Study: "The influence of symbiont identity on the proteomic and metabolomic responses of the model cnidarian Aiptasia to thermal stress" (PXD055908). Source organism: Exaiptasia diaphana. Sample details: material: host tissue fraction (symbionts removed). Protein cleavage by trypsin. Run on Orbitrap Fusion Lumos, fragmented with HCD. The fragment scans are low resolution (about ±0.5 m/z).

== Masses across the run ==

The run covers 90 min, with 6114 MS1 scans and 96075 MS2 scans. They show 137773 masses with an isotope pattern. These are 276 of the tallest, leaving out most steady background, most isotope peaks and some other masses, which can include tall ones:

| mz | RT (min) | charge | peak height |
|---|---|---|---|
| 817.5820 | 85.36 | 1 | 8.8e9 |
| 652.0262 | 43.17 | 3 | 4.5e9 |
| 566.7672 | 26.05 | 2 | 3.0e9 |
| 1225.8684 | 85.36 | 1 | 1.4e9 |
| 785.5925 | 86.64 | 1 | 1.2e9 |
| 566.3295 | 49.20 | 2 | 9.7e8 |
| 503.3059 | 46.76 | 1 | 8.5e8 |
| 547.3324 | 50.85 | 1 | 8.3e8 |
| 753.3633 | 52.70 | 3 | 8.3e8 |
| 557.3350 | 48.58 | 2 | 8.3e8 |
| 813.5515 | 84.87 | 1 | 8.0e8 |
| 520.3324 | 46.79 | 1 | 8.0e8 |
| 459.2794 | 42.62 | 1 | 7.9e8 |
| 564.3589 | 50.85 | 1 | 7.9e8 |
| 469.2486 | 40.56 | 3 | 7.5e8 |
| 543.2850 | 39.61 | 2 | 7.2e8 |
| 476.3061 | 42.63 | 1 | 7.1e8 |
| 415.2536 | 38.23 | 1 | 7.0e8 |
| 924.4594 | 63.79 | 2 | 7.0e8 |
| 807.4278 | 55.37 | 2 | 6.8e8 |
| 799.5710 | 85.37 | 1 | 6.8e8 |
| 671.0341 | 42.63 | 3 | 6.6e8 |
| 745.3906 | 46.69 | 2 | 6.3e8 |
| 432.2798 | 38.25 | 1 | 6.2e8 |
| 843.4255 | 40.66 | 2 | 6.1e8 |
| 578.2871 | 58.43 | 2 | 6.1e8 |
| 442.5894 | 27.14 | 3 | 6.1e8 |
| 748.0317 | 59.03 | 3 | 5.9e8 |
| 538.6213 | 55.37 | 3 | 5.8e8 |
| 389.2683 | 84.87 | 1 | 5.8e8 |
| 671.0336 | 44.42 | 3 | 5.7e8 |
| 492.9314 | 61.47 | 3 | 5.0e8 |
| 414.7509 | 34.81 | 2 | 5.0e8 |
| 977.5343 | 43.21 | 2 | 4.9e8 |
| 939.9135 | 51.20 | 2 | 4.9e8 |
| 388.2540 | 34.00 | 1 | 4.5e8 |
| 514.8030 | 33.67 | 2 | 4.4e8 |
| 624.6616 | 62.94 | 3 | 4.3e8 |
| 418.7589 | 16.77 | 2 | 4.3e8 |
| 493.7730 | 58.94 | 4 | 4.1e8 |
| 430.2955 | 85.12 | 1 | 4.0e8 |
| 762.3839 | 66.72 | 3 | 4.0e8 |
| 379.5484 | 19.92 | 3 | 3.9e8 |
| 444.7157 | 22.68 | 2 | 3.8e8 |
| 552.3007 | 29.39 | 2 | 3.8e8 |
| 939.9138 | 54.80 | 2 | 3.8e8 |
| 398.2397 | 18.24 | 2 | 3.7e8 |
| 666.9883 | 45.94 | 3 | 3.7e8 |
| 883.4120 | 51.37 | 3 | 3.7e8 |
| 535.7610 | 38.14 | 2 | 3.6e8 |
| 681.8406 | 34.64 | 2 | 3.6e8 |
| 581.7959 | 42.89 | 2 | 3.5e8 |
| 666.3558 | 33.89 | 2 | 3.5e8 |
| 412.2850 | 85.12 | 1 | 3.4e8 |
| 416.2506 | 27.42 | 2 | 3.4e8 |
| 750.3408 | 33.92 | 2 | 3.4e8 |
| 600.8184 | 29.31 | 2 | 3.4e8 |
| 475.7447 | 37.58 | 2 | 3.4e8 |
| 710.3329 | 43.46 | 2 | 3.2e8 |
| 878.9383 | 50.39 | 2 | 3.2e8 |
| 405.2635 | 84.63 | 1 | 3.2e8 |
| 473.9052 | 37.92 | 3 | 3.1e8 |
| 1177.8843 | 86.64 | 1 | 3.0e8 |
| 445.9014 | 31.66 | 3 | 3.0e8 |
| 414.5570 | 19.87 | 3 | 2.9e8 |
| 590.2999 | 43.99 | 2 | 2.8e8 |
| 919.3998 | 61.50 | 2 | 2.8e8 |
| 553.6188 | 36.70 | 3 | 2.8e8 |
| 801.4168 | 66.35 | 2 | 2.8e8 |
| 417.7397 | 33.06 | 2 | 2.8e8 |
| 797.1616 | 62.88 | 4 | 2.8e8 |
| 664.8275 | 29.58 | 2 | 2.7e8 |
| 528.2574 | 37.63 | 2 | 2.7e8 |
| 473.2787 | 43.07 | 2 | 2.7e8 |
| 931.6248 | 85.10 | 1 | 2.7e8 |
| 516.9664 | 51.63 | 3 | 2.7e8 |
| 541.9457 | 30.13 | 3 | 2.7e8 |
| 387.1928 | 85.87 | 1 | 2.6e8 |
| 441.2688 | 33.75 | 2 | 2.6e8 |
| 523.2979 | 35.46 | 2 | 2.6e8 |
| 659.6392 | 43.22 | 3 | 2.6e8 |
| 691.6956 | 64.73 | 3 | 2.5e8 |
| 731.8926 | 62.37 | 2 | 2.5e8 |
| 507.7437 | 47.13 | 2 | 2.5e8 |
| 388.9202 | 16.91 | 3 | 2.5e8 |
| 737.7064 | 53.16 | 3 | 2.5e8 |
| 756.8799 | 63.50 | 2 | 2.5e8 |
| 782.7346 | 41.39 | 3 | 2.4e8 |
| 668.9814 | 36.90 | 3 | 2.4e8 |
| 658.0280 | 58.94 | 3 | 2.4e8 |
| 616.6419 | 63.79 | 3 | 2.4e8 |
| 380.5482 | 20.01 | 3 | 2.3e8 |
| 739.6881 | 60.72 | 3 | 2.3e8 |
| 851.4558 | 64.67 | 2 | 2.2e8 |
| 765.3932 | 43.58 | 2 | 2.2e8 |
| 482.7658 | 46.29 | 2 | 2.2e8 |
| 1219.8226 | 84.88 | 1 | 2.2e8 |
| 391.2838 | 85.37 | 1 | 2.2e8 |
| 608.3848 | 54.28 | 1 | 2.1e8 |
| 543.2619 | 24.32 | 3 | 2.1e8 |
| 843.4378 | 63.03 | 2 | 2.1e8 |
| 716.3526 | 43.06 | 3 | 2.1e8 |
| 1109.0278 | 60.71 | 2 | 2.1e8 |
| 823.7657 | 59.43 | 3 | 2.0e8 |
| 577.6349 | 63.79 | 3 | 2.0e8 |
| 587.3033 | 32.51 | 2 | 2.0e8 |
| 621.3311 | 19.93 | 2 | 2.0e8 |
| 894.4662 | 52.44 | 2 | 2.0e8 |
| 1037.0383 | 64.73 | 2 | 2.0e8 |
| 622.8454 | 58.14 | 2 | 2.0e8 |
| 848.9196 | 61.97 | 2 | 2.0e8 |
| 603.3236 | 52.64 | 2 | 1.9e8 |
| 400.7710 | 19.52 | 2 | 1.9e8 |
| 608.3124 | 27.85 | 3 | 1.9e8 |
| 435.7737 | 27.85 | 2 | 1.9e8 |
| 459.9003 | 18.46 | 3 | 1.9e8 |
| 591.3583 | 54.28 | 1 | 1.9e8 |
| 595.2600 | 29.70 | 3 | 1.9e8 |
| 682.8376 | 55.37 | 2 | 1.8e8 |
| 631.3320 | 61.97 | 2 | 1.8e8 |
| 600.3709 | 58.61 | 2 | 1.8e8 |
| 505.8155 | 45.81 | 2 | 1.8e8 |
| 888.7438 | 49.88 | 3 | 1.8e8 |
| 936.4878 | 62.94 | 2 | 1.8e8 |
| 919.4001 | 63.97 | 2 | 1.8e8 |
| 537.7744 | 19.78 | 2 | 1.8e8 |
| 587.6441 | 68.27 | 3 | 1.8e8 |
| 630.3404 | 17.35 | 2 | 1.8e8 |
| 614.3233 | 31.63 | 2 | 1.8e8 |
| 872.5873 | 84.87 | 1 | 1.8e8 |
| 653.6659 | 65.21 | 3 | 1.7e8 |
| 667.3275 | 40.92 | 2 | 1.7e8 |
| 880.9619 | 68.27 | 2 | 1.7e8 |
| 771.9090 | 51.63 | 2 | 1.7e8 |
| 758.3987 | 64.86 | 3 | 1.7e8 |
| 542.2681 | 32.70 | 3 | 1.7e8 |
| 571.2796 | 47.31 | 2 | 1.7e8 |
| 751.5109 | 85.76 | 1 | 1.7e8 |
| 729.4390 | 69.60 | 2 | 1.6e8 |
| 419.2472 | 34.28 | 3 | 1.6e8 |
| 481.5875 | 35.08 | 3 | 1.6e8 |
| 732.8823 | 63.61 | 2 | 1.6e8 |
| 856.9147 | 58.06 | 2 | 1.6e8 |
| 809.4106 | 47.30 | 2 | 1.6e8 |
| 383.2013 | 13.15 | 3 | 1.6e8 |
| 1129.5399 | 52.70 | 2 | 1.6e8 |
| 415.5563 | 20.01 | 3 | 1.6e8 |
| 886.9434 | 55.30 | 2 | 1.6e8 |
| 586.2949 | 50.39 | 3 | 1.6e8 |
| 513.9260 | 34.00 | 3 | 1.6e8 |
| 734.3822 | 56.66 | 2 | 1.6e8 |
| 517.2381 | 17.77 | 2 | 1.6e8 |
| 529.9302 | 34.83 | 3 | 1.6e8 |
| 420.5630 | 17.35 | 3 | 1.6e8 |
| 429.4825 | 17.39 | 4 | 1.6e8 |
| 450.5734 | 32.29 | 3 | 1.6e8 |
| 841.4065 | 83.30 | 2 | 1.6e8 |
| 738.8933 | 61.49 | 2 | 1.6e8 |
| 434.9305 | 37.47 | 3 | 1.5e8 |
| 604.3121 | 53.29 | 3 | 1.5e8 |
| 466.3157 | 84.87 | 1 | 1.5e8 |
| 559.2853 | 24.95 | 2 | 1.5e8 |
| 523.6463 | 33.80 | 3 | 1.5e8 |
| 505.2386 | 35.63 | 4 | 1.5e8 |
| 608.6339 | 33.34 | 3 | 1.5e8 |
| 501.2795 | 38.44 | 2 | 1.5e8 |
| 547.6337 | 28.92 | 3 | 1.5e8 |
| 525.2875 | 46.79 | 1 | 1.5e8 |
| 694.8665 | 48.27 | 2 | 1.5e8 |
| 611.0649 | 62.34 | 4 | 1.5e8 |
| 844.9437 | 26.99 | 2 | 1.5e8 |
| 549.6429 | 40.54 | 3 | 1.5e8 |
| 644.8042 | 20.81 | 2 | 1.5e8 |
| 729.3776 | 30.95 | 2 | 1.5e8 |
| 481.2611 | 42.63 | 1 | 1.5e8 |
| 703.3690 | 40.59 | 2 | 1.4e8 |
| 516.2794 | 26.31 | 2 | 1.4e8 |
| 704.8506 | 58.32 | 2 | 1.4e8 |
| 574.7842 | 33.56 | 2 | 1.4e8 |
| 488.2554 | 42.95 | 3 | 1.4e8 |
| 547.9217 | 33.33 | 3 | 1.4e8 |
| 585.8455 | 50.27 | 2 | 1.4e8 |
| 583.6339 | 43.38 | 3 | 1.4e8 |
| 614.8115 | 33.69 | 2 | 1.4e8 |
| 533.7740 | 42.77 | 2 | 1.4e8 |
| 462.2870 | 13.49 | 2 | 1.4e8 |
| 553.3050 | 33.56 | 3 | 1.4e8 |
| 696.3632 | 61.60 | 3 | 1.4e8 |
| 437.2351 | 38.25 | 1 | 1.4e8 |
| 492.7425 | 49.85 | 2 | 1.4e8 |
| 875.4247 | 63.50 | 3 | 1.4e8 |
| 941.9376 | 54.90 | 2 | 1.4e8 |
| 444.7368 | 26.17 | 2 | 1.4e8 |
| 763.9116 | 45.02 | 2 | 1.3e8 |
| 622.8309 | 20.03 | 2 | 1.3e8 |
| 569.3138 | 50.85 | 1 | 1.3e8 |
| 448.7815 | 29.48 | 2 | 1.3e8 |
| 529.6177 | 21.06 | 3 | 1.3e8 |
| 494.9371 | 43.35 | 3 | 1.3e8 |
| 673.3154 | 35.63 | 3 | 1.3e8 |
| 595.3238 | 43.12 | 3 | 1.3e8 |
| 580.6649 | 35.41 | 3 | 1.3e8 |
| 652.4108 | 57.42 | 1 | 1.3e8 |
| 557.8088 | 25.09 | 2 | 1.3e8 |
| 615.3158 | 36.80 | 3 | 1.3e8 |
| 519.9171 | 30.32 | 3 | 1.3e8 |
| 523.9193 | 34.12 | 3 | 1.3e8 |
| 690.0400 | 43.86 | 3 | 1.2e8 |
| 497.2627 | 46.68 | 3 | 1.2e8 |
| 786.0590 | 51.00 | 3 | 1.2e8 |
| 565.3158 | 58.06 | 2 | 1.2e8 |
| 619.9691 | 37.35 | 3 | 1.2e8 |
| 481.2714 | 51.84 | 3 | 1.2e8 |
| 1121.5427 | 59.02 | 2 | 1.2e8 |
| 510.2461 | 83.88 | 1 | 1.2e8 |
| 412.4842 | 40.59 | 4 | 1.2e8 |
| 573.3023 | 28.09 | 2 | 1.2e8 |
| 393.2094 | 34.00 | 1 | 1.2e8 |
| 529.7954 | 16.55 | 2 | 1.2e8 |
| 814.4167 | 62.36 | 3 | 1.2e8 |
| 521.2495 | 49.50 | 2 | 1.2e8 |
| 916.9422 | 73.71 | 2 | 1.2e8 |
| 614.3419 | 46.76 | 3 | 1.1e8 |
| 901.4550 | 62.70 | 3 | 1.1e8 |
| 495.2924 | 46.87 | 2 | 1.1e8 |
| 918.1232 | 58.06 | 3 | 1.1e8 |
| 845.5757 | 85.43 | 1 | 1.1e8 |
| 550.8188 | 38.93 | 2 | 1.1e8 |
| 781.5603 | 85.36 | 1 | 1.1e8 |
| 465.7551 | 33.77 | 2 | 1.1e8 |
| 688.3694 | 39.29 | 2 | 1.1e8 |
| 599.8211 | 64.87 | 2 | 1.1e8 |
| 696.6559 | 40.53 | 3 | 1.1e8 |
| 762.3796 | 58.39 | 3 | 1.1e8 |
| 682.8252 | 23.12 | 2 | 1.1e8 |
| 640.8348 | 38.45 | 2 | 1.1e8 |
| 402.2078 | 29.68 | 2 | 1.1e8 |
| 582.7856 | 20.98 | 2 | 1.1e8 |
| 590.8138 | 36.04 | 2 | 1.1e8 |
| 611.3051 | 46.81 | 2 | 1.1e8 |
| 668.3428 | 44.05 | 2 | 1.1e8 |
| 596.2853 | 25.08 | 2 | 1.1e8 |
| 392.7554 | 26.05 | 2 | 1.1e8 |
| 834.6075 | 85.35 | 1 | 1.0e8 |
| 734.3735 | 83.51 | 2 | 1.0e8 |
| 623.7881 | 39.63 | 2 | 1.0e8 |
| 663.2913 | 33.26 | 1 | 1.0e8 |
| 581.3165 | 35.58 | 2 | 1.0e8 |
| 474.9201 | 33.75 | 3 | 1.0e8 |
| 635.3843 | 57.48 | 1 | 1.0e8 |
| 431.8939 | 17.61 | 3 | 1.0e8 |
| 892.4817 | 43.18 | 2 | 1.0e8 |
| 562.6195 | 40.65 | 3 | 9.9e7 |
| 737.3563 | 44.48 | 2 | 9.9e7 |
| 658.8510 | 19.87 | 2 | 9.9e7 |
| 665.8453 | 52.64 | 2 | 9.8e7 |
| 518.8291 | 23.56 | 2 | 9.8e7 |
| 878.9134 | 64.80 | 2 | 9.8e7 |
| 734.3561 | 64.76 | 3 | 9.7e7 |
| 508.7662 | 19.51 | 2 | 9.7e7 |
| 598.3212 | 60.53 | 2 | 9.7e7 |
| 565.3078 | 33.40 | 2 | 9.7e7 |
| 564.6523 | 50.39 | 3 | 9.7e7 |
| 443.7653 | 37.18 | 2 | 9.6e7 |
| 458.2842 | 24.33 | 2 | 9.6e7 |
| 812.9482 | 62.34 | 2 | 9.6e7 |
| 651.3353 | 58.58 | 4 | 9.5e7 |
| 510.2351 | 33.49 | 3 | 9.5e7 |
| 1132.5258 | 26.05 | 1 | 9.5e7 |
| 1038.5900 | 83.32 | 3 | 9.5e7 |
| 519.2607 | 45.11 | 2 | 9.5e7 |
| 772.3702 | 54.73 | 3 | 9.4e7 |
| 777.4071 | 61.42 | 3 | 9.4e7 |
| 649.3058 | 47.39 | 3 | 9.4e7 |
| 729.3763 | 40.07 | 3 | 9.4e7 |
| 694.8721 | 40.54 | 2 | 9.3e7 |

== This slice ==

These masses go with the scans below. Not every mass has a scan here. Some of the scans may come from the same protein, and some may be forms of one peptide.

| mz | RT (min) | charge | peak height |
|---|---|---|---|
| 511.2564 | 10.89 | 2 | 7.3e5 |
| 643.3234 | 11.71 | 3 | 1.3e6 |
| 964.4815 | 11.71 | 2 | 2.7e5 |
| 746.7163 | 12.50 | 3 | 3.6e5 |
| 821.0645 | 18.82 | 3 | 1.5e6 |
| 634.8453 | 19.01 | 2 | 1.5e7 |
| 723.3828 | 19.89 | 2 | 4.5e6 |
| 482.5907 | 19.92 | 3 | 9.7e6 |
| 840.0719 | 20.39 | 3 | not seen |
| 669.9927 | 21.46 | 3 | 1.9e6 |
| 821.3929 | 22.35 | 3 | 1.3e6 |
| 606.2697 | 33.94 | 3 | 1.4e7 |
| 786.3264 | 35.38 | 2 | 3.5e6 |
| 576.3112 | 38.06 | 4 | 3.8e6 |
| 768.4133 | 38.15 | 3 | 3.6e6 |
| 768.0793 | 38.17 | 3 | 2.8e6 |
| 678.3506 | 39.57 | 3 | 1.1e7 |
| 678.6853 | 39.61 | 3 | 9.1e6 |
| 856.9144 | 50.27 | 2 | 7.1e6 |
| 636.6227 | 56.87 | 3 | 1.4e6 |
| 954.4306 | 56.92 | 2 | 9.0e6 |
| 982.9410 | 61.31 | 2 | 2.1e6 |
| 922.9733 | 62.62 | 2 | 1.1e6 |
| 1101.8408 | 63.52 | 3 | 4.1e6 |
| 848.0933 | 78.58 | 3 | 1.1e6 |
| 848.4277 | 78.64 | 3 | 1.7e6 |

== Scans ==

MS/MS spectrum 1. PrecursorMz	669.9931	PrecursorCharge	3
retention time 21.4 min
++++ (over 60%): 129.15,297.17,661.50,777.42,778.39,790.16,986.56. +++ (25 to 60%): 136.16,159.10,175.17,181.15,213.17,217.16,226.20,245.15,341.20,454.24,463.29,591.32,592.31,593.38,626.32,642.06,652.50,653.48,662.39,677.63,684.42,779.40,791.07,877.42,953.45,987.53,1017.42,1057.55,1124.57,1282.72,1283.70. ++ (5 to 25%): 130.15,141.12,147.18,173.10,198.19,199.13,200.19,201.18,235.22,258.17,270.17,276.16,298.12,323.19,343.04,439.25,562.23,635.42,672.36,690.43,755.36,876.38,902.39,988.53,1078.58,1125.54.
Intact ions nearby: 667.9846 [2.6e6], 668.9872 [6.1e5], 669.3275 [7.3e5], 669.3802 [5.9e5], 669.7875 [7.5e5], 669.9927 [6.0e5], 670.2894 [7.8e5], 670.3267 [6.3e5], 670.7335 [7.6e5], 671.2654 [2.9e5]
ID: EASAAPQAPQAPAQSYQHR
Chance of being right: 0.99
Protein: WH1 domain-containing protein (A0A913Y6Y7)
Peaks accounted for:
  136.16 immonium Y
  173.10 a2
  175.17 y1
  201.18 b2
  270.17 b3-H2O
  341.20 b4-H2O
  593.38 y10 2+
  642.06 y11 2+
  672.36 y5-H2O
  677.63 y12 2+
  690.43 y5
  790.16 y14 2+
  986.56 y8
  987.53 y8 13C
  1057.55 y9
  1282.72 y11
  1283.70 y11 13C

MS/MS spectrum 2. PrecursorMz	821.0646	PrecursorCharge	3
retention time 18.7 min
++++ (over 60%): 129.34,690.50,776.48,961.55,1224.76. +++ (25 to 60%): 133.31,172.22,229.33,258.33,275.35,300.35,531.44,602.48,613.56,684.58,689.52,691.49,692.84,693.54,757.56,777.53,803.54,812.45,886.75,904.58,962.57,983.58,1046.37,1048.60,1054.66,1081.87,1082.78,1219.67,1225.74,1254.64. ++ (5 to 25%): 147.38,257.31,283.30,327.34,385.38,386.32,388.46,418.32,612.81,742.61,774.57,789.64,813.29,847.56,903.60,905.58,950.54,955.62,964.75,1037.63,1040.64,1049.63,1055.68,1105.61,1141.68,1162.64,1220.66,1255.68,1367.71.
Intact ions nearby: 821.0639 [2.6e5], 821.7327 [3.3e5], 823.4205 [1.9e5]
ID: NGGAAYRPPVASTGGGSGGASSAGAQQK
Chance of being right: 0.99
Protein: Microtubule-associated protein RP/EB family member 1 (A0A913XAP4)
Peaks accounted for:
  147.38 y1
  172.22 b2
  229.33 b3
  257.31 y2-H2O
  258.33 y2-NH3
  275.35 y2
  283.30 b4-NH3
  300.35 b4
  385.38 y3-H2O
  386.32 y3-NH3
  531.44 y5
  602.48 y6
  689.52 y7
  690.50 b7
  691.49 b7 13C
  776.48 y8
  777.53 y8 13C
  789.64 y19 2+
  847.56 y9
  886.75 y21 2+
  904.58 y10
  905.58 y10 13C
  955.62 a10 or y22-H2O 2+
  961.55 y11
  962.57 y11 13C
  964.75 y22 2+
  983.58 b10
  1046.37 y23 2+
  1048.60 y12
  1049.63 y12 13C
  1054.66 b11
  1055.68 b11 13C
  1081.87 y24 2+
  1105.61 y13
  1141.68 b12
  1162.64 y14
  1219.67 y15
  1220.66 y15 13C
  1224.76 b13-H2O
  1225.74 b13-H2O 13C

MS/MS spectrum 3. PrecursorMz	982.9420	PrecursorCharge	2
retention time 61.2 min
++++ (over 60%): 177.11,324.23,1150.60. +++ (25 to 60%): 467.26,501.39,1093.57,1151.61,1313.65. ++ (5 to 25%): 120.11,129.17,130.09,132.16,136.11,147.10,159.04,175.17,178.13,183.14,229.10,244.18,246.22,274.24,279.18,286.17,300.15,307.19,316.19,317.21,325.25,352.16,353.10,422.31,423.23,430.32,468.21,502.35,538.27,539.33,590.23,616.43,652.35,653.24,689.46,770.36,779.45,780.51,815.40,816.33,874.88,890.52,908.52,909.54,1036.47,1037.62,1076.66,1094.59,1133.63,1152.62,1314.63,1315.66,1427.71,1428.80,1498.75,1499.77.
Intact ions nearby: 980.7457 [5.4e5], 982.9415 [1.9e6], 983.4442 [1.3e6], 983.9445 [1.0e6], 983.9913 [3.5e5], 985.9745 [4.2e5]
ID: [Carbamidomethyl]-FFDANYGGQEYDALAAR
Chance of being right: 0.70
Protein: Microtubule-associated protein RP/EB family member 1 (A0A913XAP4), if the peptide is right
Peaks accounted for:
  120.11 immonium F
  136.11 immonium Y
  175.17 y1
  177.11 a1
  229.10 y2-NH3
  246.22 y2
  300.15 y3-NH3
  317.21 y3
  324.23 a2
  352.16 b2
  430.32 y4
  467.26 b3
  468.21 b3 13C
  501.39 y5
  502.35 y5 13C
  538.27 b4
  539.33 b4 13C
  616.43 y6
  652.35 b5
  779.45 y7
  780.51 y7 13C
  815.40 b6
  816.33 b6 13C
  890.52 y8-H2O
  908.52 y8
  909.54 y8 13C
  1036.47 y9
  1037.62 y9 13C
  1076.66 y10-NH3
  1093.57 y10
  1094.59 y10 13C
  1133.63 y11-NH3
  1150.60 y11
  1151.61 y11 13C
  1313.65 y12
  1314.63 y12 13C
  1427.71 y13
  1428.80 y13 13C
  1498.75 y14
  1499.77 y14 13C

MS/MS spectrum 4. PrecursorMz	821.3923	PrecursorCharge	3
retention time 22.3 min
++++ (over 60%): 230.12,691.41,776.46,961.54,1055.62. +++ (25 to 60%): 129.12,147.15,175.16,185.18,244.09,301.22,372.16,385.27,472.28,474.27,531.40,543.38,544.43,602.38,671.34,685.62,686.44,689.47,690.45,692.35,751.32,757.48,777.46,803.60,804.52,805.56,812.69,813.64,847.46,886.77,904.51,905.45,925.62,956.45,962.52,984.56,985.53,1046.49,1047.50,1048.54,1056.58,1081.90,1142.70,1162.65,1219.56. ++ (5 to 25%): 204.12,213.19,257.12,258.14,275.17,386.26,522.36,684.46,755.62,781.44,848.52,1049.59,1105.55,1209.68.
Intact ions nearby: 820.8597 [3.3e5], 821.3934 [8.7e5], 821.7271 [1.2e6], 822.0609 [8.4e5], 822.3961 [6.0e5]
Against scan 2, this peptide measures about 0.98 Da heavier. Recurring here: scan 2's y11, y12, y13, y14, y15, y21 2+, y23 2+ and y24 2+.
ID: N[Deamidated]GGAAYRPPVASTGGGSGGASSAGAQQK
Chance of being right: 0.90
Protein: Microtubule-associated protein RP/EB family member 1 (A0A913XAP4)
Peaks accounted for:
  129.12 y1-H2O
  147.15 y1
  213.19 b3-NH3
  230.12 b3
  275.17 y2
  301.22 b4
  372.16 b5
  385.27 y3-H2O
  474.27 y4
  531.40 y5
  602.38 y6
  689.47 y7
  690.45 y7 13C
  691.41 b7
  692.35 b7 13C
  751.32 b17 2+
  776.46 y8
  777.46 y8 13C
  847.46 y9
  886.77 y21 2+
  904.51 y10
  905.45 y10 13C
  961.54 y11
  962.52 y11 13C
  984.56 b10
  985.53 b10 13C
  1046.49 y23 2+
  1048.54 y12
  1049.59 y12 13C
  1055.62 b11
  1056.58 b11 13C
  1081.90 y24 2+
  1105.55 y13
  1142.70 b12
  1162.65 y14
  1219.56 y15

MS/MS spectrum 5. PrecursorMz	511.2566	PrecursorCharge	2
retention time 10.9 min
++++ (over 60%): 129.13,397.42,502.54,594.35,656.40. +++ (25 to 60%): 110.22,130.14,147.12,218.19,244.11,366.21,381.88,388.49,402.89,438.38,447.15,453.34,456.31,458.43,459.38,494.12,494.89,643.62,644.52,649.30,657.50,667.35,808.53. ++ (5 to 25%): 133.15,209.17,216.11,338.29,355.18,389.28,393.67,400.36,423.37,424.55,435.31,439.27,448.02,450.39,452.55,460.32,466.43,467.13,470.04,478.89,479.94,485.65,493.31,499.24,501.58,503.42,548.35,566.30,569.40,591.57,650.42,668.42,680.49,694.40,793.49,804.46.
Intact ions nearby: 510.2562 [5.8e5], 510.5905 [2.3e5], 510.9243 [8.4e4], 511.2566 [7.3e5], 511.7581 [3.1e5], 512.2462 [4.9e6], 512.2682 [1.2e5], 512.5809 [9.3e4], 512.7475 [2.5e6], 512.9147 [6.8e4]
ID: [Acetyl]-GEHSITHAK
Chance of being right: 0.99
Protein: WH1 domain-containing protein (A0A913Y6Y7)
Peaks accounted for:
  110.22 immonium H
  129.13 y1-H2O
  147.12 y1
  218.19 y2
  338.29 a3 or y3-NH3
  355.18 y3
  366.21 b3
  397.42 y7 2+
  402.89 b7 2+
  438.38 b8 2+
  456.31 y4
  502.54 precursor-H2O 2+
  548.35 b5-H2O
  566.30 b5
  569.40 y5
  649.30 b6-H2O
  650.42 b6-H2O 13C
  656.40 y6
  657.50 y6 13C
  667.35 b6
  668.42 b6 13C
  793.49 y7
  804.46 b7

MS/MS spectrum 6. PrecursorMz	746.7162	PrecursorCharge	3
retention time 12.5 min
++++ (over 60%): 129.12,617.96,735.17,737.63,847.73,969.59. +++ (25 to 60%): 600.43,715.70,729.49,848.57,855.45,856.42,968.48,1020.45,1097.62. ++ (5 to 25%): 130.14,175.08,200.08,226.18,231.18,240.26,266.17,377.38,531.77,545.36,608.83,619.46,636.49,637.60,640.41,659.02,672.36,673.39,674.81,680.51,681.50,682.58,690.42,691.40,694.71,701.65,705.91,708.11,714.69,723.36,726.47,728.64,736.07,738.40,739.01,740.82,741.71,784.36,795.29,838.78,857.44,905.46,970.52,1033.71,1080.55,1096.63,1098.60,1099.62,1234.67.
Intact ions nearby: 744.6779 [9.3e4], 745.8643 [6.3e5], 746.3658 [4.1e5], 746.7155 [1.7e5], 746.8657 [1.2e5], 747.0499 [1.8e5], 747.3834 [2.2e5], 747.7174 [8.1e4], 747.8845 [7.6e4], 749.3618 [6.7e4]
ID: AKTEDPKPVSNGPVKQEEER
Chance of being right: 0.99
Protein: WH1 domain-containing protein (A0A913Y6Y7)
Peaks accounted for:
  175.08 y1
  200.08 b2
  672.36 y5-H2O
  680.51 y18 3+
  690.42 y5
  723.36 y19 3+
  735.17 y13 2+
  740.82 precursor-H2O 3+
  847.73 y15 2+
  905.46 y16 2+
  968.48 b18 2+
  969.59 y17 2+
  1020.45 y18 2+

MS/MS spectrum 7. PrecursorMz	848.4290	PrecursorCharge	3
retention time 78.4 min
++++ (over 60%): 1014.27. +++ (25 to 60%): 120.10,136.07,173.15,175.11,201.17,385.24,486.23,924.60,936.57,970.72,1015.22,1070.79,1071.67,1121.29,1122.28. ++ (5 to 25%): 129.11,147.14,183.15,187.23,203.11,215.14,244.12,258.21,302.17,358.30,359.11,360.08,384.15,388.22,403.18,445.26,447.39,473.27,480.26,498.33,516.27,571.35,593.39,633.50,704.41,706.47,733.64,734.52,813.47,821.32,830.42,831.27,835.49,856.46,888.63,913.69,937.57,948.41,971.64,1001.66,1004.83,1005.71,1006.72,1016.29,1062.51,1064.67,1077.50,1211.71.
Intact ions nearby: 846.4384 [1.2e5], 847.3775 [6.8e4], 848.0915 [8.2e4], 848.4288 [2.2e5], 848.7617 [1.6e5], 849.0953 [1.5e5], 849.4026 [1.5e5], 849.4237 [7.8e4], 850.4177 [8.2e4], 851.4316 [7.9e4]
ID: SDVTLSNDQLEEFKTELLSAFR as its M+1 isotope
Chance of being right: 0.99
Protein: WH1 domain-containing protein (A0A913Y6Y7)
Peaks accounted for:
  120.10 immonium F
  175.11 y1
  203.11 b2
  302.17 b3
  385.24 b4-H2O
  403.18 b4
  480.26 y4
  498.33 b5-H2O
  516.27 b5
  571.35 y14 3+
  593.39 y5
  706.47 y6
  835.49 y7
  913.69 y15 2+
  936.57 y8
  937.57 y8 13C
  970.72 y16 2+
  1014.27 y17 2+
  1064.67 y9
  1070.79 y18 2+
  1121.29 y19 2+
  1211.71 y10

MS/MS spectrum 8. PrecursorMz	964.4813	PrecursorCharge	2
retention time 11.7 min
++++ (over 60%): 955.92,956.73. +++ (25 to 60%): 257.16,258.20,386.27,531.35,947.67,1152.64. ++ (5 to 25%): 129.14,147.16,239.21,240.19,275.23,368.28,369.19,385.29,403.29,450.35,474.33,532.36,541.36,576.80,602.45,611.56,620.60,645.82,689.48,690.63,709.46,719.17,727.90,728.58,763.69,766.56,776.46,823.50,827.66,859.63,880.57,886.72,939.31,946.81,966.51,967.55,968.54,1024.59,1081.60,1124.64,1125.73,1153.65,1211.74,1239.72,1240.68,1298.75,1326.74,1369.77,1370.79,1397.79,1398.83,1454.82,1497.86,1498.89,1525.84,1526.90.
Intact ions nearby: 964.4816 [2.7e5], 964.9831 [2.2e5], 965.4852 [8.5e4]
Compared with scan 2, this peptide measures about 533.22 Da lighter. The peaks in common include scan 2's y1, y2, y5, y6, y7, y8 and y21 2+. Moved by the same mass: that scan's b10 to 450.35 (b4 here).
ID: RPPVASTGGGSGGASSAGAQQK
Chance of being right: 0.99
Protein: Microtubule-associated protein RP/EB family member 1 (A0A913XAP4)
Peaks accounted for:
  129.14 a1 or y1-H2O
  147.16 y1
  257.16 y2-H2O
  258.20 y2-NH3
  275.23 y2
  385.29 y3-H2O
  386.27 y3-NH3
  403.29 y3
  450.35 b4
  474.33 y4
  531.35 y5
  532.36 y5 13C
  541.36 b13 2+
  576.80 b14 2+
  602.45 y6
  620.60 b15 2+
  689.48 y7
  709.46 b7
  727.90 b18 2+
  766.56 b8
  776.46 y8
  823.50 b9
  827.66 b20 2+
  880.57 b10
  886.72 y21 2+
  955.92 precursor-H2O 2+
  1024.59 b12
  1081.60 b13
  1124.64 a14
  1152.64 b14
  1153.65 b14 13C
  1239.72 b15
  1240.68 b15 13C
  1298.75 a16
  1326.74 b16
  1369.77 a17
  1397.79 b17
  1398.83 b17 13C
  1454.82 b18
  1525.84 b19
  1526.90 b19 13C

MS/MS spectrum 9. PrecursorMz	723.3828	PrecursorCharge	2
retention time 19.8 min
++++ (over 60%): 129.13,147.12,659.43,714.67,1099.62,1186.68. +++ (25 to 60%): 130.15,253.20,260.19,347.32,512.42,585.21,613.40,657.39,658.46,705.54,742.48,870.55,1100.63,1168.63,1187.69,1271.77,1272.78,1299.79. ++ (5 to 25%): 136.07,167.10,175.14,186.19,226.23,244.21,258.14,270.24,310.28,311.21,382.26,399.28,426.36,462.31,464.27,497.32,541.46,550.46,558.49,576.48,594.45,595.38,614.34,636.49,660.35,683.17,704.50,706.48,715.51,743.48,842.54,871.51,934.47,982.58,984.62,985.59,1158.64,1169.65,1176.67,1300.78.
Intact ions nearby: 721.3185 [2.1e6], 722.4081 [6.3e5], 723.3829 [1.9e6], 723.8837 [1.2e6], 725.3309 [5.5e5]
ID: IRELTEQNDSLK
Chance of being right: 0.99
Protein: Microtubule-associated protein RP/EB family member 1 (A0A913XAP4)
Peaks accounted for:
  129.13 y1-H2O
  147.12 y1
  253.20 b2-NH3
  260.19 y2
  270.24 b2
  347.32 y3
  382.26 b3-NH3
  399.28 b3
  462.31 y4
  512.42 b4
  550.46 b9 2+
  576.48 y5
  613.40 b5
  704.50 y6
  714.67 precursor-H2O 2+
  742.48 b6
  743.48 b6 13C
  842.54 a7
  870.55 b7
  871.51 b7 13C
  934.47 y8
  984.62 b8
  1099.62 b9
  1100.63 b9 13C
  1158.64 y10-H2O or a10
  1168.63 b10-H2O
  1176.67 y10
  1186.68 b10
  1187.69 b10 13C
  1299.79 b11
  1300.78 b11 13C

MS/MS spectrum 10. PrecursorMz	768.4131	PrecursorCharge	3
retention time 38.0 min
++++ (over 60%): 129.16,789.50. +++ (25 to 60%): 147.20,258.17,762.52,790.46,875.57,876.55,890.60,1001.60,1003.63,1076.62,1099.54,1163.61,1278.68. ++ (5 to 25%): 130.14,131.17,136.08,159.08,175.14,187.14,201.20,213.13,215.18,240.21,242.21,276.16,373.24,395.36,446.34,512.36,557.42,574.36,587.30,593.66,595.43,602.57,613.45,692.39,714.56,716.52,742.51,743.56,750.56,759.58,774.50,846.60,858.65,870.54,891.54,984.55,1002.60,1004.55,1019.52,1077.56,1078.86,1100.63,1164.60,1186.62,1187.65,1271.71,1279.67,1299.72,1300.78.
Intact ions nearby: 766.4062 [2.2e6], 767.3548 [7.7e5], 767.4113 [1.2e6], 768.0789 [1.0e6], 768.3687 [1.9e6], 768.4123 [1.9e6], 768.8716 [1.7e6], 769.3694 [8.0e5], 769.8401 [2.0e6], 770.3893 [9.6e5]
ID: IRELTEQNDSLKTTVQGLEK as its M+1 isotope
Chance of being right: 0.99
Protein: Microtubule-associated protein RP/EB family member 1 (A0A913XAP4)
Peaks accounted for:
  129.16 y1-H2O
  147.20 y1
  242.21 a2
  258.17 y2-H2O
  276.16 y2
  373.24 y10 3+
  446.34 y4
  512.36 b4
  574.36 y5
  595.43 b5-H2O
  602.57 y11 2+
  613.45 b5
  714.56 b12 2+
  742.51 b6
  743.56 b6 13C
  762.52 precursor-H2O 3+
  774.50 y7
  870.54 b7
  875.57 y8
  984.55 b8
  1003.63 y9
  1004.55 y9 13C
  1078.86 b19 2+
  1099.54 b9
  1100.63 b9 13C
  1186.62 b10
  1187.65 b10 13C
  1299.72 b11
  1300.78 b11 13C

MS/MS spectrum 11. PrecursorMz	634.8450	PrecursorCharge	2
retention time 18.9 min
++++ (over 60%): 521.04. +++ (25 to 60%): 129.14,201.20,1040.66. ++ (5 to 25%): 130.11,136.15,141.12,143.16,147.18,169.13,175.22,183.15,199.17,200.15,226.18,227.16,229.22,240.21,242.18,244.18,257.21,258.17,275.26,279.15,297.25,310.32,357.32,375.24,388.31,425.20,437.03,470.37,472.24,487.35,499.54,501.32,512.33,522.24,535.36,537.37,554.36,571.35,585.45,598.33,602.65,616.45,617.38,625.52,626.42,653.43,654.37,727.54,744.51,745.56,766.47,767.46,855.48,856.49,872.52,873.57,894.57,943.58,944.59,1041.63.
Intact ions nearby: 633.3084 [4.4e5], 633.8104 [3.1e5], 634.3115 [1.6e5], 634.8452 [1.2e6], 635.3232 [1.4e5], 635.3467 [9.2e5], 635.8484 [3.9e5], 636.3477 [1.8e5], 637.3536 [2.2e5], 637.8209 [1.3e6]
ID: VEPAQQEVIQK
Chance of being right: 0.99
Protein: Microtubule-associated protein RP/EB family member 1 (A0A913XAP4)
Peaks accounted for:
  129.14 y1-H2O
  147.18 y1
  201.20 a2
  229.22 b2
  257.21 y2-H2O
  258.17 y2-NH3
  275.26 y2
  388.31 y3
  470.37 y4-NH3
  487.35 y4
  521.04 y9 2+
  585.45 y10 2+
  598.33 y5-H2O
  616.45 y5
  653.43 b6
  654.37 b6 13C
  727.54 y6-NH3
  744.51 y6
  745.56 y6 13C
  855.48 y7-NH3
  856.49 y7-NH3 13C
  872.52 y7
  873.57 y7 13C
  943.58 y8
  944.59 y8 13C
  1040.66 y9
  1041.63 y9 13C

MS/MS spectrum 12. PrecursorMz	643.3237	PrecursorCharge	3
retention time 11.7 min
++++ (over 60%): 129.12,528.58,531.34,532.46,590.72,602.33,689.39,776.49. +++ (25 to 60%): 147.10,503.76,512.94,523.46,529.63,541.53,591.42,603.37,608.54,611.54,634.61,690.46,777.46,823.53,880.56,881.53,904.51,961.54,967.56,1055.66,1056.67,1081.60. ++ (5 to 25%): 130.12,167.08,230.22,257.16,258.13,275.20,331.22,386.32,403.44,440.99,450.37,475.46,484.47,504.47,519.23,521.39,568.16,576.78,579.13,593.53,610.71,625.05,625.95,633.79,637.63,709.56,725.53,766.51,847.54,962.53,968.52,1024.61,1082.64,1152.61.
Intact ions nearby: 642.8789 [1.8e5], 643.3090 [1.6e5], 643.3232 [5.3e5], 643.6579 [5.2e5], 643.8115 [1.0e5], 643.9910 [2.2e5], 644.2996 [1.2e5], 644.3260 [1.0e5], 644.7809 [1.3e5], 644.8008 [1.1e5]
The same neutral mass as scan 8, at another charge and at about the same time. The peaks in common include scan 8's b14, b14 2+, y1, y2, y5, y6, y7 and y8.
ID: RPPVASTGGGSGGASSAGAQQK
Chance of being right: 0.99
Protein: Microtubule-associated protein RP/EB family member 1 (A0A913XAP4)
Peaks accounted for:
  129.12 y1-H2O or a1
  147.10 y1
  275.20 y2
  403.44 y3 or b9-H2O 2+
  440.99 b10 2+
  450.37 b4
  475.46 b11-H2O 2+
  484.47 b11 2+
  512.94 b12 2+
  521.39 b5
  531.34 y5
  532.46 b13-H2O 2+
  541.53 b13 2+
  576.78 b14 2+
  591.42 b6-NH3
  602.33 y6
  603.37 y6 13C
  608.54 b6
  611.54 b15-H2O 2+
  637.63 precursor-H2O 3+
  689.39 y7
  690.46 y7 13C
  709.56 b7
  766.51 b8
  776.49 y8
  777.46 y8 13C
  823.53 b9
  847.54 y9
  880.56 b10
  881.53 b10 13C
  904.51 y10
  961.54 y11
  962.53 y11 13C
  967.56 b11
  968.52 b11 13C
  1024.61 b12
  1081.60 b13
  1082.64 b13 13C
  1152.61 b14

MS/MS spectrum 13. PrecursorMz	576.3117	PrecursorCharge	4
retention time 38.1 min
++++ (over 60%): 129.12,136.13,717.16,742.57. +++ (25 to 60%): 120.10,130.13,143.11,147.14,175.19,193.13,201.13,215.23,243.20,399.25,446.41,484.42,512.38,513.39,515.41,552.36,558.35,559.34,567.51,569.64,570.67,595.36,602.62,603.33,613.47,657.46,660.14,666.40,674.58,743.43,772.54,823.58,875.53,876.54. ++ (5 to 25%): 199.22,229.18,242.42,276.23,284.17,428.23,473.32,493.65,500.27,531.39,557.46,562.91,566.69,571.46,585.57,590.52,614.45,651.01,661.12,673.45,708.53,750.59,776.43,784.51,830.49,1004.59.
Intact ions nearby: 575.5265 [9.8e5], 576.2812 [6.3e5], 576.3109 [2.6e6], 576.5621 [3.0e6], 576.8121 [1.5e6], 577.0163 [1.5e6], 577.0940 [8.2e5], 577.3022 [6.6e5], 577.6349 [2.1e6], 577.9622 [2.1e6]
Relative to scan 9, the neutral mass is about 856.47 Da heavier. The peaks in common include that scan's b3, b4, b5, b6 and y1.
ID: IRELTEQNDSLKTTVQGLEK
Chance of being right: 0.99
Protein: Microtubule-associated protein RP/EB family member 1 (A0A913XAP4)
Peaks accounted for:
  129.12 y1-H2O
  147.14 y1
  276.23 y2
  399.25 b3
  446.41 y4
  484.42 a4
  512.38 b4
  602.62 y11 2+
  613.47 b5
  660.14 y12 2+
  673.45 y6
  717.16 y13 2+
  742.57 b6
  743.43 b6 13C
  875.53 y8
  876.54 y8 13C

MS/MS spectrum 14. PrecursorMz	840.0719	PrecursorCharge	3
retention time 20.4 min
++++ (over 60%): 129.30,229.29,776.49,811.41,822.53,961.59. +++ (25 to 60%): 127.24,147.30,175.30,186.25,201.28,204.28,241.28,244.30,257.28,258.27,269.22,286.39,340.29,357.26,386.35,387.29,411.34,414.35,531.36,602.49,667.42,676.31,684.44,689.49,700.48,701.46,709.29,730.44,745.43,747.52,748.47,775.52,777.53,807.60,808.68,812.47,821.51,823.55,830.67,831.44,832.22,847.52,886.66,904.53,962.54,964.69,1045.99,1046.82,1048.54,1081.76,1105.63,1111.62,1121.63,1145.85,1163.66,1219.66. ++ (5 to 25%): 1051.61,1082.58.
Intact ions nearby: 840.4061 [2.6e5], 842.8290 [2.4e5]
ID: [Carbamidomethyl]-NGGAAYRPPVASTGGGSGGASSAGAQQK
Chance of being right: 0.35
Protein: Microtubule-associated protein RP/EB family member 1 (A0A913XAP4), if the peptide is right
Peaks accounted for:
  147.30 y1
  201.28 a2
  229.29 b2
  257.28 y2-H2O
  258.27 a3
  269.22 b3-NH3
  357.26 b4
  386.35 y3-NH3
  531.36 y5
  602.49 y6
  689.49 y7
  745.43 y25 3+
  747.52 b7
  776.49 y8
  777.53 y8 13C
  847.52 y9
  886.66 y21 2+
  904.53 y10
  961.59 y11
  962.54 y11 13C
  964.69 y22 2+
  1045.99 y23 2+
  1048.54 y12
  1081.76 y24 2+
  1105.63 y13
  1111.62 b11
  1145.85 y26 2+
  1219.66 y15

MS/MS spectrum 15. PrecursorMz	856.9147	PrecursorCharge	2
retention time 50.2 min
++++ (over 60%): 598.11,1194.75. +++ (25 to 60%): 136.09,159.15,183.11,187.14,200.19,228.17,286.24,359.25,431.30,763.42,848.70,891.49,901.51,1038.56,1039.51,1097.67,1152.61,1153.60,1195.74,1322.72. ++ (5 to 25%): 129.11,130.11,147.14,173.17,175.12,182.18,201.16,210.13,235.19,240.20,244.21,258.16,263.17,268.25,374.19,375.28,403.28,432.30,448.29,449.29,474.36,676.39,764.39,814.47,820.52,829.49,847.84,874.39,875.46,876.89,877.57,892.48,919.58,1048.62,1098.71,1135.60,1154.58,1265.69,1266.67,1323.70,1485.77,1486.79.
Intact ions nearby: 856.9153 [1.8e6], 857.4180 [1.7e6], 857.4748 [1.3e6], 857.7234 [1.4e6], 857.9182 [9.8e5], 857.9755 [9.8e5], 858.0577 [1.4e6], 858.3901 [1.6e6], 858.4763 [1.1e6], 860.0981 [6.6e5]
ID: QVYGLNFQSSDDAIR
Chance of being right: 0.99
Protein: WH1 domain-containing protein (A0A913Y6Y7)
Peaks accounted for:
  136.09 immonium Y
  175.12 y1
  200.19 a2
  210.13 b2-H2O
  228.17 b2
  359.25 y3
  374.19 b3-NH3
  431.30 b4-NH3
  448.29 b4
  474.36 y4
  676.39 y6
  763.42 y7
  764.39 y7 13C
  847.84 precursor-H2O 2+
  891.49 y8
  892.48 y8 13C
  1038.56 y9
  1039.51 y9 13C
  1135.60 y10-NH3
  1152.61 y10
  1153.60 y10 13C
  1265.69 y11
  1266.67 y11 13C
  1322.72 y12
  1323.70 y12 13C
  1485.77 y13
  1486.79 y13 13C

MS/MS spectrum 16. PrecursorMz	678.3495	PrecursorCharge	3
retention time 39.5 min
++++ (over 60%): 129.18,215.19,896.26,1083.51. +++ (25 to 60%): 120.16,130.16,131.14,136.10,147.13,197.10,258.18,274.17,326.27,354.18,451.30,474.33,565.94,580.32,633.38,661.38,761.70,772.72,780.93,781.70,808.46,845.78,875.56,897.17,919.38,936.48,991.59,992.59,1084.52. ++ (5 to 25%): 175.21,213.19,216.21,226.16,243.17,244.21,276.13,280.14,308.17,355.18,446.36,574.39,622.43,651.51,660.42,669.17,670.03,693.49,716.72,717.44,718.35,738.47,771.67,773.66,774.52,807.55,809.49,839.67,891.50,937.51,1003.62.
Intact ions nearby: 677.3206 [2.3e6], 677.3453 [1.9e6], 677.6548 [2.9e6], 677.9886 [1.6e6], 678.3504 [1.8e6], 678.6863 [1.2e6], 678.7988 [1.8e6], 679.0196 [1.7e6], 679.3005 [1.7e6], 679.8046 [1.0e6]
Compared with scan 13, this peptide measures about 269.19 Da lighter. Shared peaks include that scan's y1, y2, y4 and y8. Shifted by that mass: that scan's b4 to 243.17 (b2 here).
ID: ELTEQNDSLKTTVQGLEK
Chance of being right: 0.99
Protein: Microtubule-associated protein RP/EB family member 1 (A0A913XAP4)
Peaks accounted for:
  129.18 y1-H2O
  147.13 y1
  215.19 a2
  243.17 b2
  258.18 y2-H2O
  276.13 y2
  446.36 y4
  574.39 y5
  780.93 y14 2+
  845.78 y15 2+
  875.56 y8
  896.26 y16 2+
  1003.62 y9

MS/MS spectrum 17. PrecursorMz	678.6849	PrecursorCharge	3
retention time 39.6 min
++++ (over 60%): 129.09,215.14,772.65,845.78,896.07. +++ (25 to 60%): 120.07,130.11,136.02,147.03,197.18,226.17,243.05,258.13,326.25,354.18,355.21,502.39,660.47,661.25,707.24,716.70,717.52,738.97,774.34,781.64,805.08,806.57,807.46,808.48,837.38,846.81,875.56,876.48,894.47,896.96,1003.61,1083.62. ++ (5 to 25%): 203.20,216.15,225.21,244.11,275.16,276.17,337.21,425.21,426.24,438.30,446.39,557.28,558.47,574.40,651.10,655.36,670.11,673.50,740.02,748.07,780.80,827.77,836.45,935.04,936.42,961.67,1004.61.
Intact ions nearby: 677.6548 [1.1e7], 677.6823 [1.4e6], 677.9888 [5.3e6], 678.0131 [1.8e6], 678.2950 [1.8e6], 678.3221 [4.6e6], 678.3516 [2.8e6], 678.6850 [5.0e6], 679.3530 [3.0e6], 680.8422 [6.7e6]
ID: ELTEQNDSLKTTVQGLEK as its M+1 isotope
Chance of being right: 0.99
Protein: Microtubule-associated protein RP/EB family member 1 (A0A913XAP4)
Peaks accounted for:
  129.09 y1-H2O
  147.03 y1
  215.14 a2
  243.05 b2
  337.21 y6 2+
  438.30 y8 2+
  502.39 y9 2+
  574.40 y5
  655.36 y6-H2O
  716.70 y13 2+
  774.34 y7
  780.80 y14 2+
  836.45 y15-H2O 2+
  845.78 y15 2+
  875.56 y8
  876.48 y8 13C
  896.07 y16 2+
  935.04 b17-H2O 2+
  1003.61 y9
  1004.61 y9 13C

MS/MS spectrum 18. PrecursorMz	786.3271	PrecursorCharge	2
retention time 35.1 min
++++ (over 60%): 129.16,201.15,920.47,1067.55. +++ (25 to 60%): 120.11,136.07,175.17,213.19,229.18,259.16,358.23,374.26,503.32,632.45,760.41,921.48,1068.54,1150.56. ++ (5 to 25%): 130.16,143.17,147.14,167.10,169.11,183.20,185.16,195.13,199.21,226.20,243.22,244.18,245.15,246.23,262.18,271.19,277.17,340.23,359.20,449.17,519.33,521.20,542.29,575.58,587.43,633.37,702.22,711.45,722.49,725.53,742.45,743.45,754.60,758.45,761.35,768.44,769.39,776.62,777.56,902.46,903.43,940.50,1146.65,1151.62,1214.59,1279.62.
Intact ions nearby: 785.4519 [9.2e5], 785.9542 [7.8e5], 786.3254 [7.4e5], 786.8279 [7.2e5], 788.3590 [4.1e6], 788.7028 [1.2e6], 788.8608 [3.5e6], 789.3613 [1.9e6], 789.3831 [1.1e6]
ID: DIEM[Oxidation]FC[Carbamidomethyl]QEEQAR
Chance of being right: 0.99
Protein: Microtubule-associated protein RP/EB family member 1 (A0A913XAP4)
Peaks accounted for:
  120.11 immonium F
  175.17 y1
  201.15 a2
  229.18 b2
  246.23 y2
  340.23 b3-H2O
  358.23 b3
  374.26 y3
  503.32 y4
  632.45 y5
  633.37 y5 13C
  742.45 y6-H2O
  760.41 y6
  761.35 y6 13C
  777.56 precursor-H2O 2+
  902.46 y7-H2O
  903.43 y7-NH3
  920.47 y7
  921.48 y7 13C
  940.50 b7
  1067.55 y8
  1068.54 y8 13C
  1214.59 y9

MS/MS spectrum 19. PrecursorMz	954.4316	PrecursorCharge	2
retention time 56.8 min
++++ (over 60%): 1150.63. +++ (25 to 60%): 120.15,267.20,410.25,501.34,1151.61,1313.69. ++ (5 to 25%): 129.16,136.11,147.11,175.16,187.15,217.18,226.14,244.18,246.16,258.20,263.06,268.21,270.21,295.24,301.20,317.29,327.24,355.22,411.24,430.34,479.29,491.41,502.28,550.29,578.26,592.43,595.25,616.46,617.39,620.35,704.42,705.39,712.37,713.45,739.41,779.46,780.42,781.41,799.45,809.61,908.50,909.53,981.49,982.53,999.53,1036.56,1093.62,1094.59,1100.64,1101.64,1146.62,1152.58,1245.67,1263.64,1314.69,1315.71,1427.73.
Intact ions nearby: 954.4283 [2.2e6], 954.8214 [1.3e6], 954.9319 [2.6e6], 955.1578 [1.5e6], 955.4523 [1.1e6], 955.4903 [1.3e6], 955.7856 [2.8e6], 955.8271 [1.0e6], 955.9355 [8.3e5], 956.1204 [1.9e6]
ID: FFDANYGGQEYDALAAR
Chance of being right: 0.99
Protein: Microtubule-associated protein RP/EB family member 1 (A0A913XAP4)
Peaks accounted for:
  136.11 immonium Y
  175.16 y1
  246.16 y2
  267.20 a2
  295.24 b2
  317.29 y3
  410.25 b3
  411.24 b3 13C
  430.34 y4
  501.34 y5
  502.28 y5 13C
  578.26 b5-NH3
  595.25 b5
  616.46 y6
  779.46 y7
  780.42 y7 13C
  908.50 y8
  909.53 y8 13C
  1036.56 y9
  1093.62 y10
  1094.59 y10 13C
  1150.63 y11
  1151.61 y11 13C
  1313.69 y12
  1314.69 y12 13C
  1427.73 y13

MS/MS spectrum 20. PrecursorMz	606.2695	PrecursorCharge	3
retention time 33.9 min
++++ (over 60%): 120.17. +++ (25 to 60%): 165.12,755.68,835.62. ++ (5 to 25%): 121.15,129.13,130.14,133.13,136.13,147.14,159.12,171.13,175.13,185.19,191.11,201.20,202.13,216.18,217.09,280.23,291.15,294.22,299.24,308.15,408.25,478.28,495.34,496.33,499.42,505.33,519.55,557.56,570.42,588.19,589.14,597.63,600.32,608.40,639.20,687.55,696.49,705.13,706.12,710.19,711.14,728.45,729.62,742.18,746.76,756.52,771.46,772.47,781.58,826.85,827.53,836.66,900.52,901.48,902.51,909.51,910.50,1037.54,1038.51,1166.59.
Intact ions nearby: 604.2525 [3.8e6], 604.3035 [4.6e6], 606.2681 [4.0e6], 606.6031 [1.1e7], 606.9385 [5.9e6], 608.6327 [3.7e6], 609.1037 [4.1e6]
ID: FC[Carbamidomethyl]TNQEHEYISNFK
Chance of being right: 0.99
Protein: Microtubule-associated protein RP/EB family member 1 (A0A913XAP4)
Peaks accounted for:
  120.17 immonium F
  129.13 y1-H2O
  136.13 immonium Y
  147.14 y1
  280.23 a2
  294.22 y2
  308.15 b2
  408.25 y3
  478.28 y4-NH3
  495.34 y4
  496.33 y4 13C
  608.40 y5
  696.49 b11-H2O 2+ or y11-NH3 2+
  705.13 y11 2+
  755.68 y12 2+
  771.46 y6
  835.62 y13 2+
  900.52 y7
  901.48 y7 13C
  1037.54 y8
  1038.51 y8 13C
  1166.59 y9

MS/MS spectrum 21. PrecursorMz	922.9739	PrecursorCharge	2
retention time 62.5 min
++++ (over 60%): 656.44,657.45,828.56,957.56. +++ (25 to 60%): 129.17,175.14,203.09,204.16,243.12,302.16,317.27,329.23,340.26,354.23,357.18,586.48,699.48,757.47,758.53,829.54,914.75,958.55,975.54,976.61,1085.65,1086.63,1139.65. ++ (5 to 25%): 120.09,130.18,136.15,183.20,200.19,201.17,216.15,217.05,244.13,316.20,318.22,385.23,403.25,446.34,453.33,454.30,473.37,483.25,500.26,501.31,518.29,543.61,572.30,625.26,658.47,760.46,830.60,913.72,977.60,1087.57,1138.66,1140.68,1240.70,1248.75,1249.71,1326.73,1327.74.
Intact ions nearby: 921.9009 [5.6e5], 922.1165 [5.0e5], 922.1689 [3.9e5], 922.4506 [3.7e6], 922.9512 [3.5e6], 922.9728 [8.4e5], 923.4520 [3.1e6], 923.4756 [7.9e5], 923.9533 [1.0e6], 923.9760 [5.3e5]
ID: [Gln->pyro-Glu]-QELENYKEEIIQAVR
Chance of being right: 0.99
Protein: WH1 domain-containing protein (A0A913Y6Y7)
Peaks accounted for:
  136.15 immonium Y
  175.14 y1
  354.23 b3
  473.37 y4
  483.25 b4
  543.61 y9 2+
  586.48 y5
  699.48 y6
  760.46 b6
  828.56 y7
  957.56 y8
  958.55 y8 13C
  1085.65 y9
  1086.63 y9 13C
  1248.75 y10
  1249.71 y10 13C

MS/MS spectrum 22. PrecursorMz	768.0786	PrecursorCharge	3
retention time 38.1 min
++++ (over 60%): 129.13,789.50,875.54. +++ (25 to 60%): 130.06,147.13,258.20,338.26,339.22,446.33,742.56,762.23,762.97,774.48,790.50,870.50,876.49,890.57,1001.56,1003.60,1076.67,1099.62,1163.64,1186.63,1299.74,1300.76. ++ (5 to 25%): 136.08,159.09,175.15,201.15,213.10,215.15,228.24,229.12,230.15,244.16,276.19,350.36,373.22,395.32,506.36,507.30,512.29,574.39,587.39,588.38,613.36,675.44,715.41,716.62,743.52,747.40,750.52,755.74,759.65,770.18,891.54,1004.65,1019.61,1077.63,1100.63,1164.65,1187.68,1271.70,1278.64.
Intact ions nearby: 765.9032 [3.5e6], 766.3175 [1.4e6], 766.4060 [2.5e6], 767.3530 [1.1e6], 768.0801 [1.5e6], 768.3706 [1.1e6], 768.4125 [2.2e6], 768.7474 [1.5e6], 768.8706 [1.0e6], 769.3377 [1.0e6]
Same neutral mass as scan 13, in a different charge state and at about the same time. Recurring here: that scan's b4, b5, b6, y1, y2, y4 and y8.
ID: IRELTEQNDSLKTTVQGLEK
Chance of being right: 0.99
Protein: Microtubule-associated protein RP/EB family member 1 (A0A913XAP4)
Peaks accounted for:
  129.13 y1-H2O
  147.13 y1
  258.20 y2-H2O
  276.19 y2
  373.22 y10 3+
  446.33 y4
  512.29 b4
  574.39 y5
  613.36 b5
  742.56 b6
  743.52 b6 13C
  762.23 precursor-H2O 3+
  774.48 y7
  870.50 b7
  875.54 y8
  876.49 y8 13C
  1003.60 y9
  1004.65 y9 13C
  1099.62 b9
  1100.63 b9 13C
  1186.63 b10
  1187.68 b10 13C
  1299.74 b11
  1300.76 b11 13C

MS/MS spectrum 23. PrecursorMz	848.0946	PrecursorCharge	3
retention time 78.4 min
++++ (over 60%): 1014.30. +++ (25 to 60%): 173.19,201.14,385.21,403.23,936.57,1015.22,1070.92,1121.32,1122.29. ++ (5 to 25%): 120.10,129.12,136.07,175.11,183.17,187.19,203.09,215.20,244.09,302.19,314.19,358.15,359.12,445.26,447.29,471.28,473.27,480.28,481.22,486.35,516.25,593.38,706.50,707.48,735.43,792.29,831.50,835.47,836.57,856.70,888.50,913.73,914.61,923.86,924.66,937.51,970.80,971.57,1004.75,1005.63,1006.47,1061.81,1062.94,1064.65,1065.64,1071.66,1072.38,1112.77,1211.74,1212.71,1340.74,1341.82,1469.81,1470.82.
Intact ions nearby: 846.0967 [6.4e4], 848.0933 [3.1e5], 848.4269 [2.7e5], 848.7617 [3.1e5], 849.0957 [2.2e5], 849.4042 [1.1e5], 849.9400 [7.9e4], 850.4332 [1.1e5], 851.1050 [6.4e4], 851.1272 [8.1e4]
ID: SDVTLSNDQLEEFKTELLSAFR
Chance of being right: 0.99
Protein: WH1 domain-containing protein (A0A913Y6Y7)
Peaks accounted for:
  120.10 immonium F
  175.11 y1
  203.09 b2
  302.19 b3
  385.21 b4-H2O
  403.23 b4
  480.28 y4
  516.25 b5
  593.38 y5
  706.50 y6
  707.48 y6 13C
  735.43 y12 2+
  792.29 y13 2+
  835.47 y7
  913.73 y15 2+
  936.57 y8
  937.51 y8 13C
  970.80 y16 2+
  1014.30 y17 2+
  1064.65 y9
  1065.64 y9 13C
  1070.92 y18 2+
  1121.32 y19 2+
  1211.74 y10
  1340.74 y11
  1341.82 y11 13C
  1469.81 y12
  1470.82 y12 13C

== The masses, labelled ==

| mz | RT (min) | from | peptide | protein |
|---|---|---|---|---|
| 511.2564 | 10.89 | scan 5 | [Acetyl]-GEHSITHAK | WH1 domain-containing protein (A0A913Y6Y7) |
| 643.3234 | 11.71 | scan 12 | RPPVASTGGGSGGASSAGAQQK | Microtubule-associated protein RP/EB family member 1 (A0A913XAP4) |
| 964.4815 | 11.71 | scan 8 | RPPVASTGGGSGGASSAGAQQK | Microtubule-associated protein RP/EB family member 1 (A0A913XAP4) |
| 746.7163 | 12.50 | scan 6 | AKTEDPKPVSNGPVKQEEER | WH1 domain-containing protein (A0A913Y6Y7) |
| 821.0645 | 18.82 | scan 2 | NGGAAYRPPVASTGGGSGGASSAGAQQK | Microtubule-associated protein RP/EB family member 1 (A0A913XAP4) |
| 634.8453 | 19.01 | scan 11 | VEPAQQEVIQK | Microtubule-associated protein RP/EB family member 1 (A0A913XAP4) |
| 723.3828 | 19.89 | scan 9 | IRELTEQNDSLK | Microtubule-associated protein RP/EB family member 1 (A0A913XAP4) |
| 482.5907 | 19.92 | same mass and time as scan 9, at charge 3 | IRELTEQNDSLK | Microtubule-associated protein RP/EB family member 1 (A0A913XAP4) |
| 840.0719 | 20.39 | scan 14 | [Carbamidomethyl]-NGGAAYRPPVASTGGGSGGASSAGAQQK (only a guess) | Microtubule-associated protein RP/EB family member 1 (A0A913XAP4), if the peptide is right |
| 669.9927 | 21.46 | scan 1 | EASAAPQAPQAPAQSYQHR | WH1 domain-containing protein (A0A913Y6Y7) |
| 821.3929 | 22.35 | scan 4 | N[Deamidated]GGAAYRPPVASTGGGSGGASSAGAQQK | Microtubule-associated protein RP/EB family member 1 (A0A913XAP4) |
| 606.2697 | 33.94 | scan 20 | FC[Carbamidomethyl]TNQEHEYISNFK | Microtubule-associated protein RP/EB family member 1 (A0A913XAP4) |
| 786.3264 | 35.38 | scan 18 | DIEM[Oxidation]FC[Carbamidomethyl]QEEQAR | Microtubule-associated protein RP/EB family member 1 (A0A913XAP4) |
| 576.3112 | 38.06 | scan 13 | IRELTEQNDSLKTTVQGLEK | Microtubule-associated protein RP/EB family member 1 (A0A913XAP4) |
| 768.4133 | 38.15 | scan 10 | IRELTEQNDSLKTTVQGLEK as its M+1 isotope | Microtubule-associated protein RP/EB family member 1 (A0A913XAP4) |
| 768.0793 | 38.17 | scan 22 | IRELTEQNDSLKTTVQGLEK | Microtubule-associated protein RP/EB family member 1 (A0A913XAP4) |
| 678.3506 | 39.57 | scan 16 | ELTEQNDSLKTTVQGLEK | Microtubule-associated protein RP/EB family member 1 (A0A913XAP4) |
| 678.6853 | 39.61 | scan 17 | ELTEQNDSLKTTVQGLEK as its M+1 isotope | Microtubule-associated protein RP/EB family member 1 (A0A913XAP4) |
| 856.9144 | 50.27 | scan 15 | QVYGLNFQSSDDAIR | WH1 domain-containing protein (A0A913Y6Y7) |
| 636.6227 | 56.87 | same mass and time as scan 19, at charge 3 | FFDANYGGQEYDALAAR | Microtubule-associated protein RP/EB family member 1 (A0A913XAP4) |
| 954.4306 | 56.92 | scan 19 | FFDANYGGQEYDALAAR | Microtubule-associated protein RP/EB family member 1 (A0A913XAP4) |
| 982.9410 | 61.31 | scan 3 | [Carbamidomethyl]-FFDANYGGQEYDALAAR (uncertain) | Microtubule-associated protein RP/EB family member 1 (A0A913XAP4), if the peptide is right |
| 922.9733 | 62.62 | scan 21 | [Gln->pyro-Glu]-QELENYKEEIIQAVR | WH1 domain-containing protein (A0A913Y6Y7) |
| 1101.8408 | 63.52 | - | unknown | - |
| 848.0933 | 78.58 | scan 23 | SDVTLSNDQLEEFKTELLSAFR | WH1 domain-containing protein (A0A913Y6Y7) |
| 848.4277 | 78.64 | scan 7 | SDVTLSNDQLEEFKTELLSAFR as its M+1 isotope | WH1 domain-containing protein (A0A913Y6Y7) |

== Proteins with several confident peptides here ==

- Scans 1, 5, 6, 7, 15, 21 and 23: 6 peptides of WH1 domain-containing protein (A0A913Y6Y7). These scans cover residues 2-10, 85-99, 113-131, 324-343 and 389-425 of its 432 residues.
- Scans 2, 4, 8, 9, 10, 11, 12, 13, 16, 17, 18, 19, 20 and 22: 9 peptides of Microtubule-associated protein RP/EB family member 1 (A0A913XAP4). These scans cover residues 63-76, 114-130, 176-203, 207-226 and 237-259 of its 290 residues. Scans 3 and 14 may belong here too.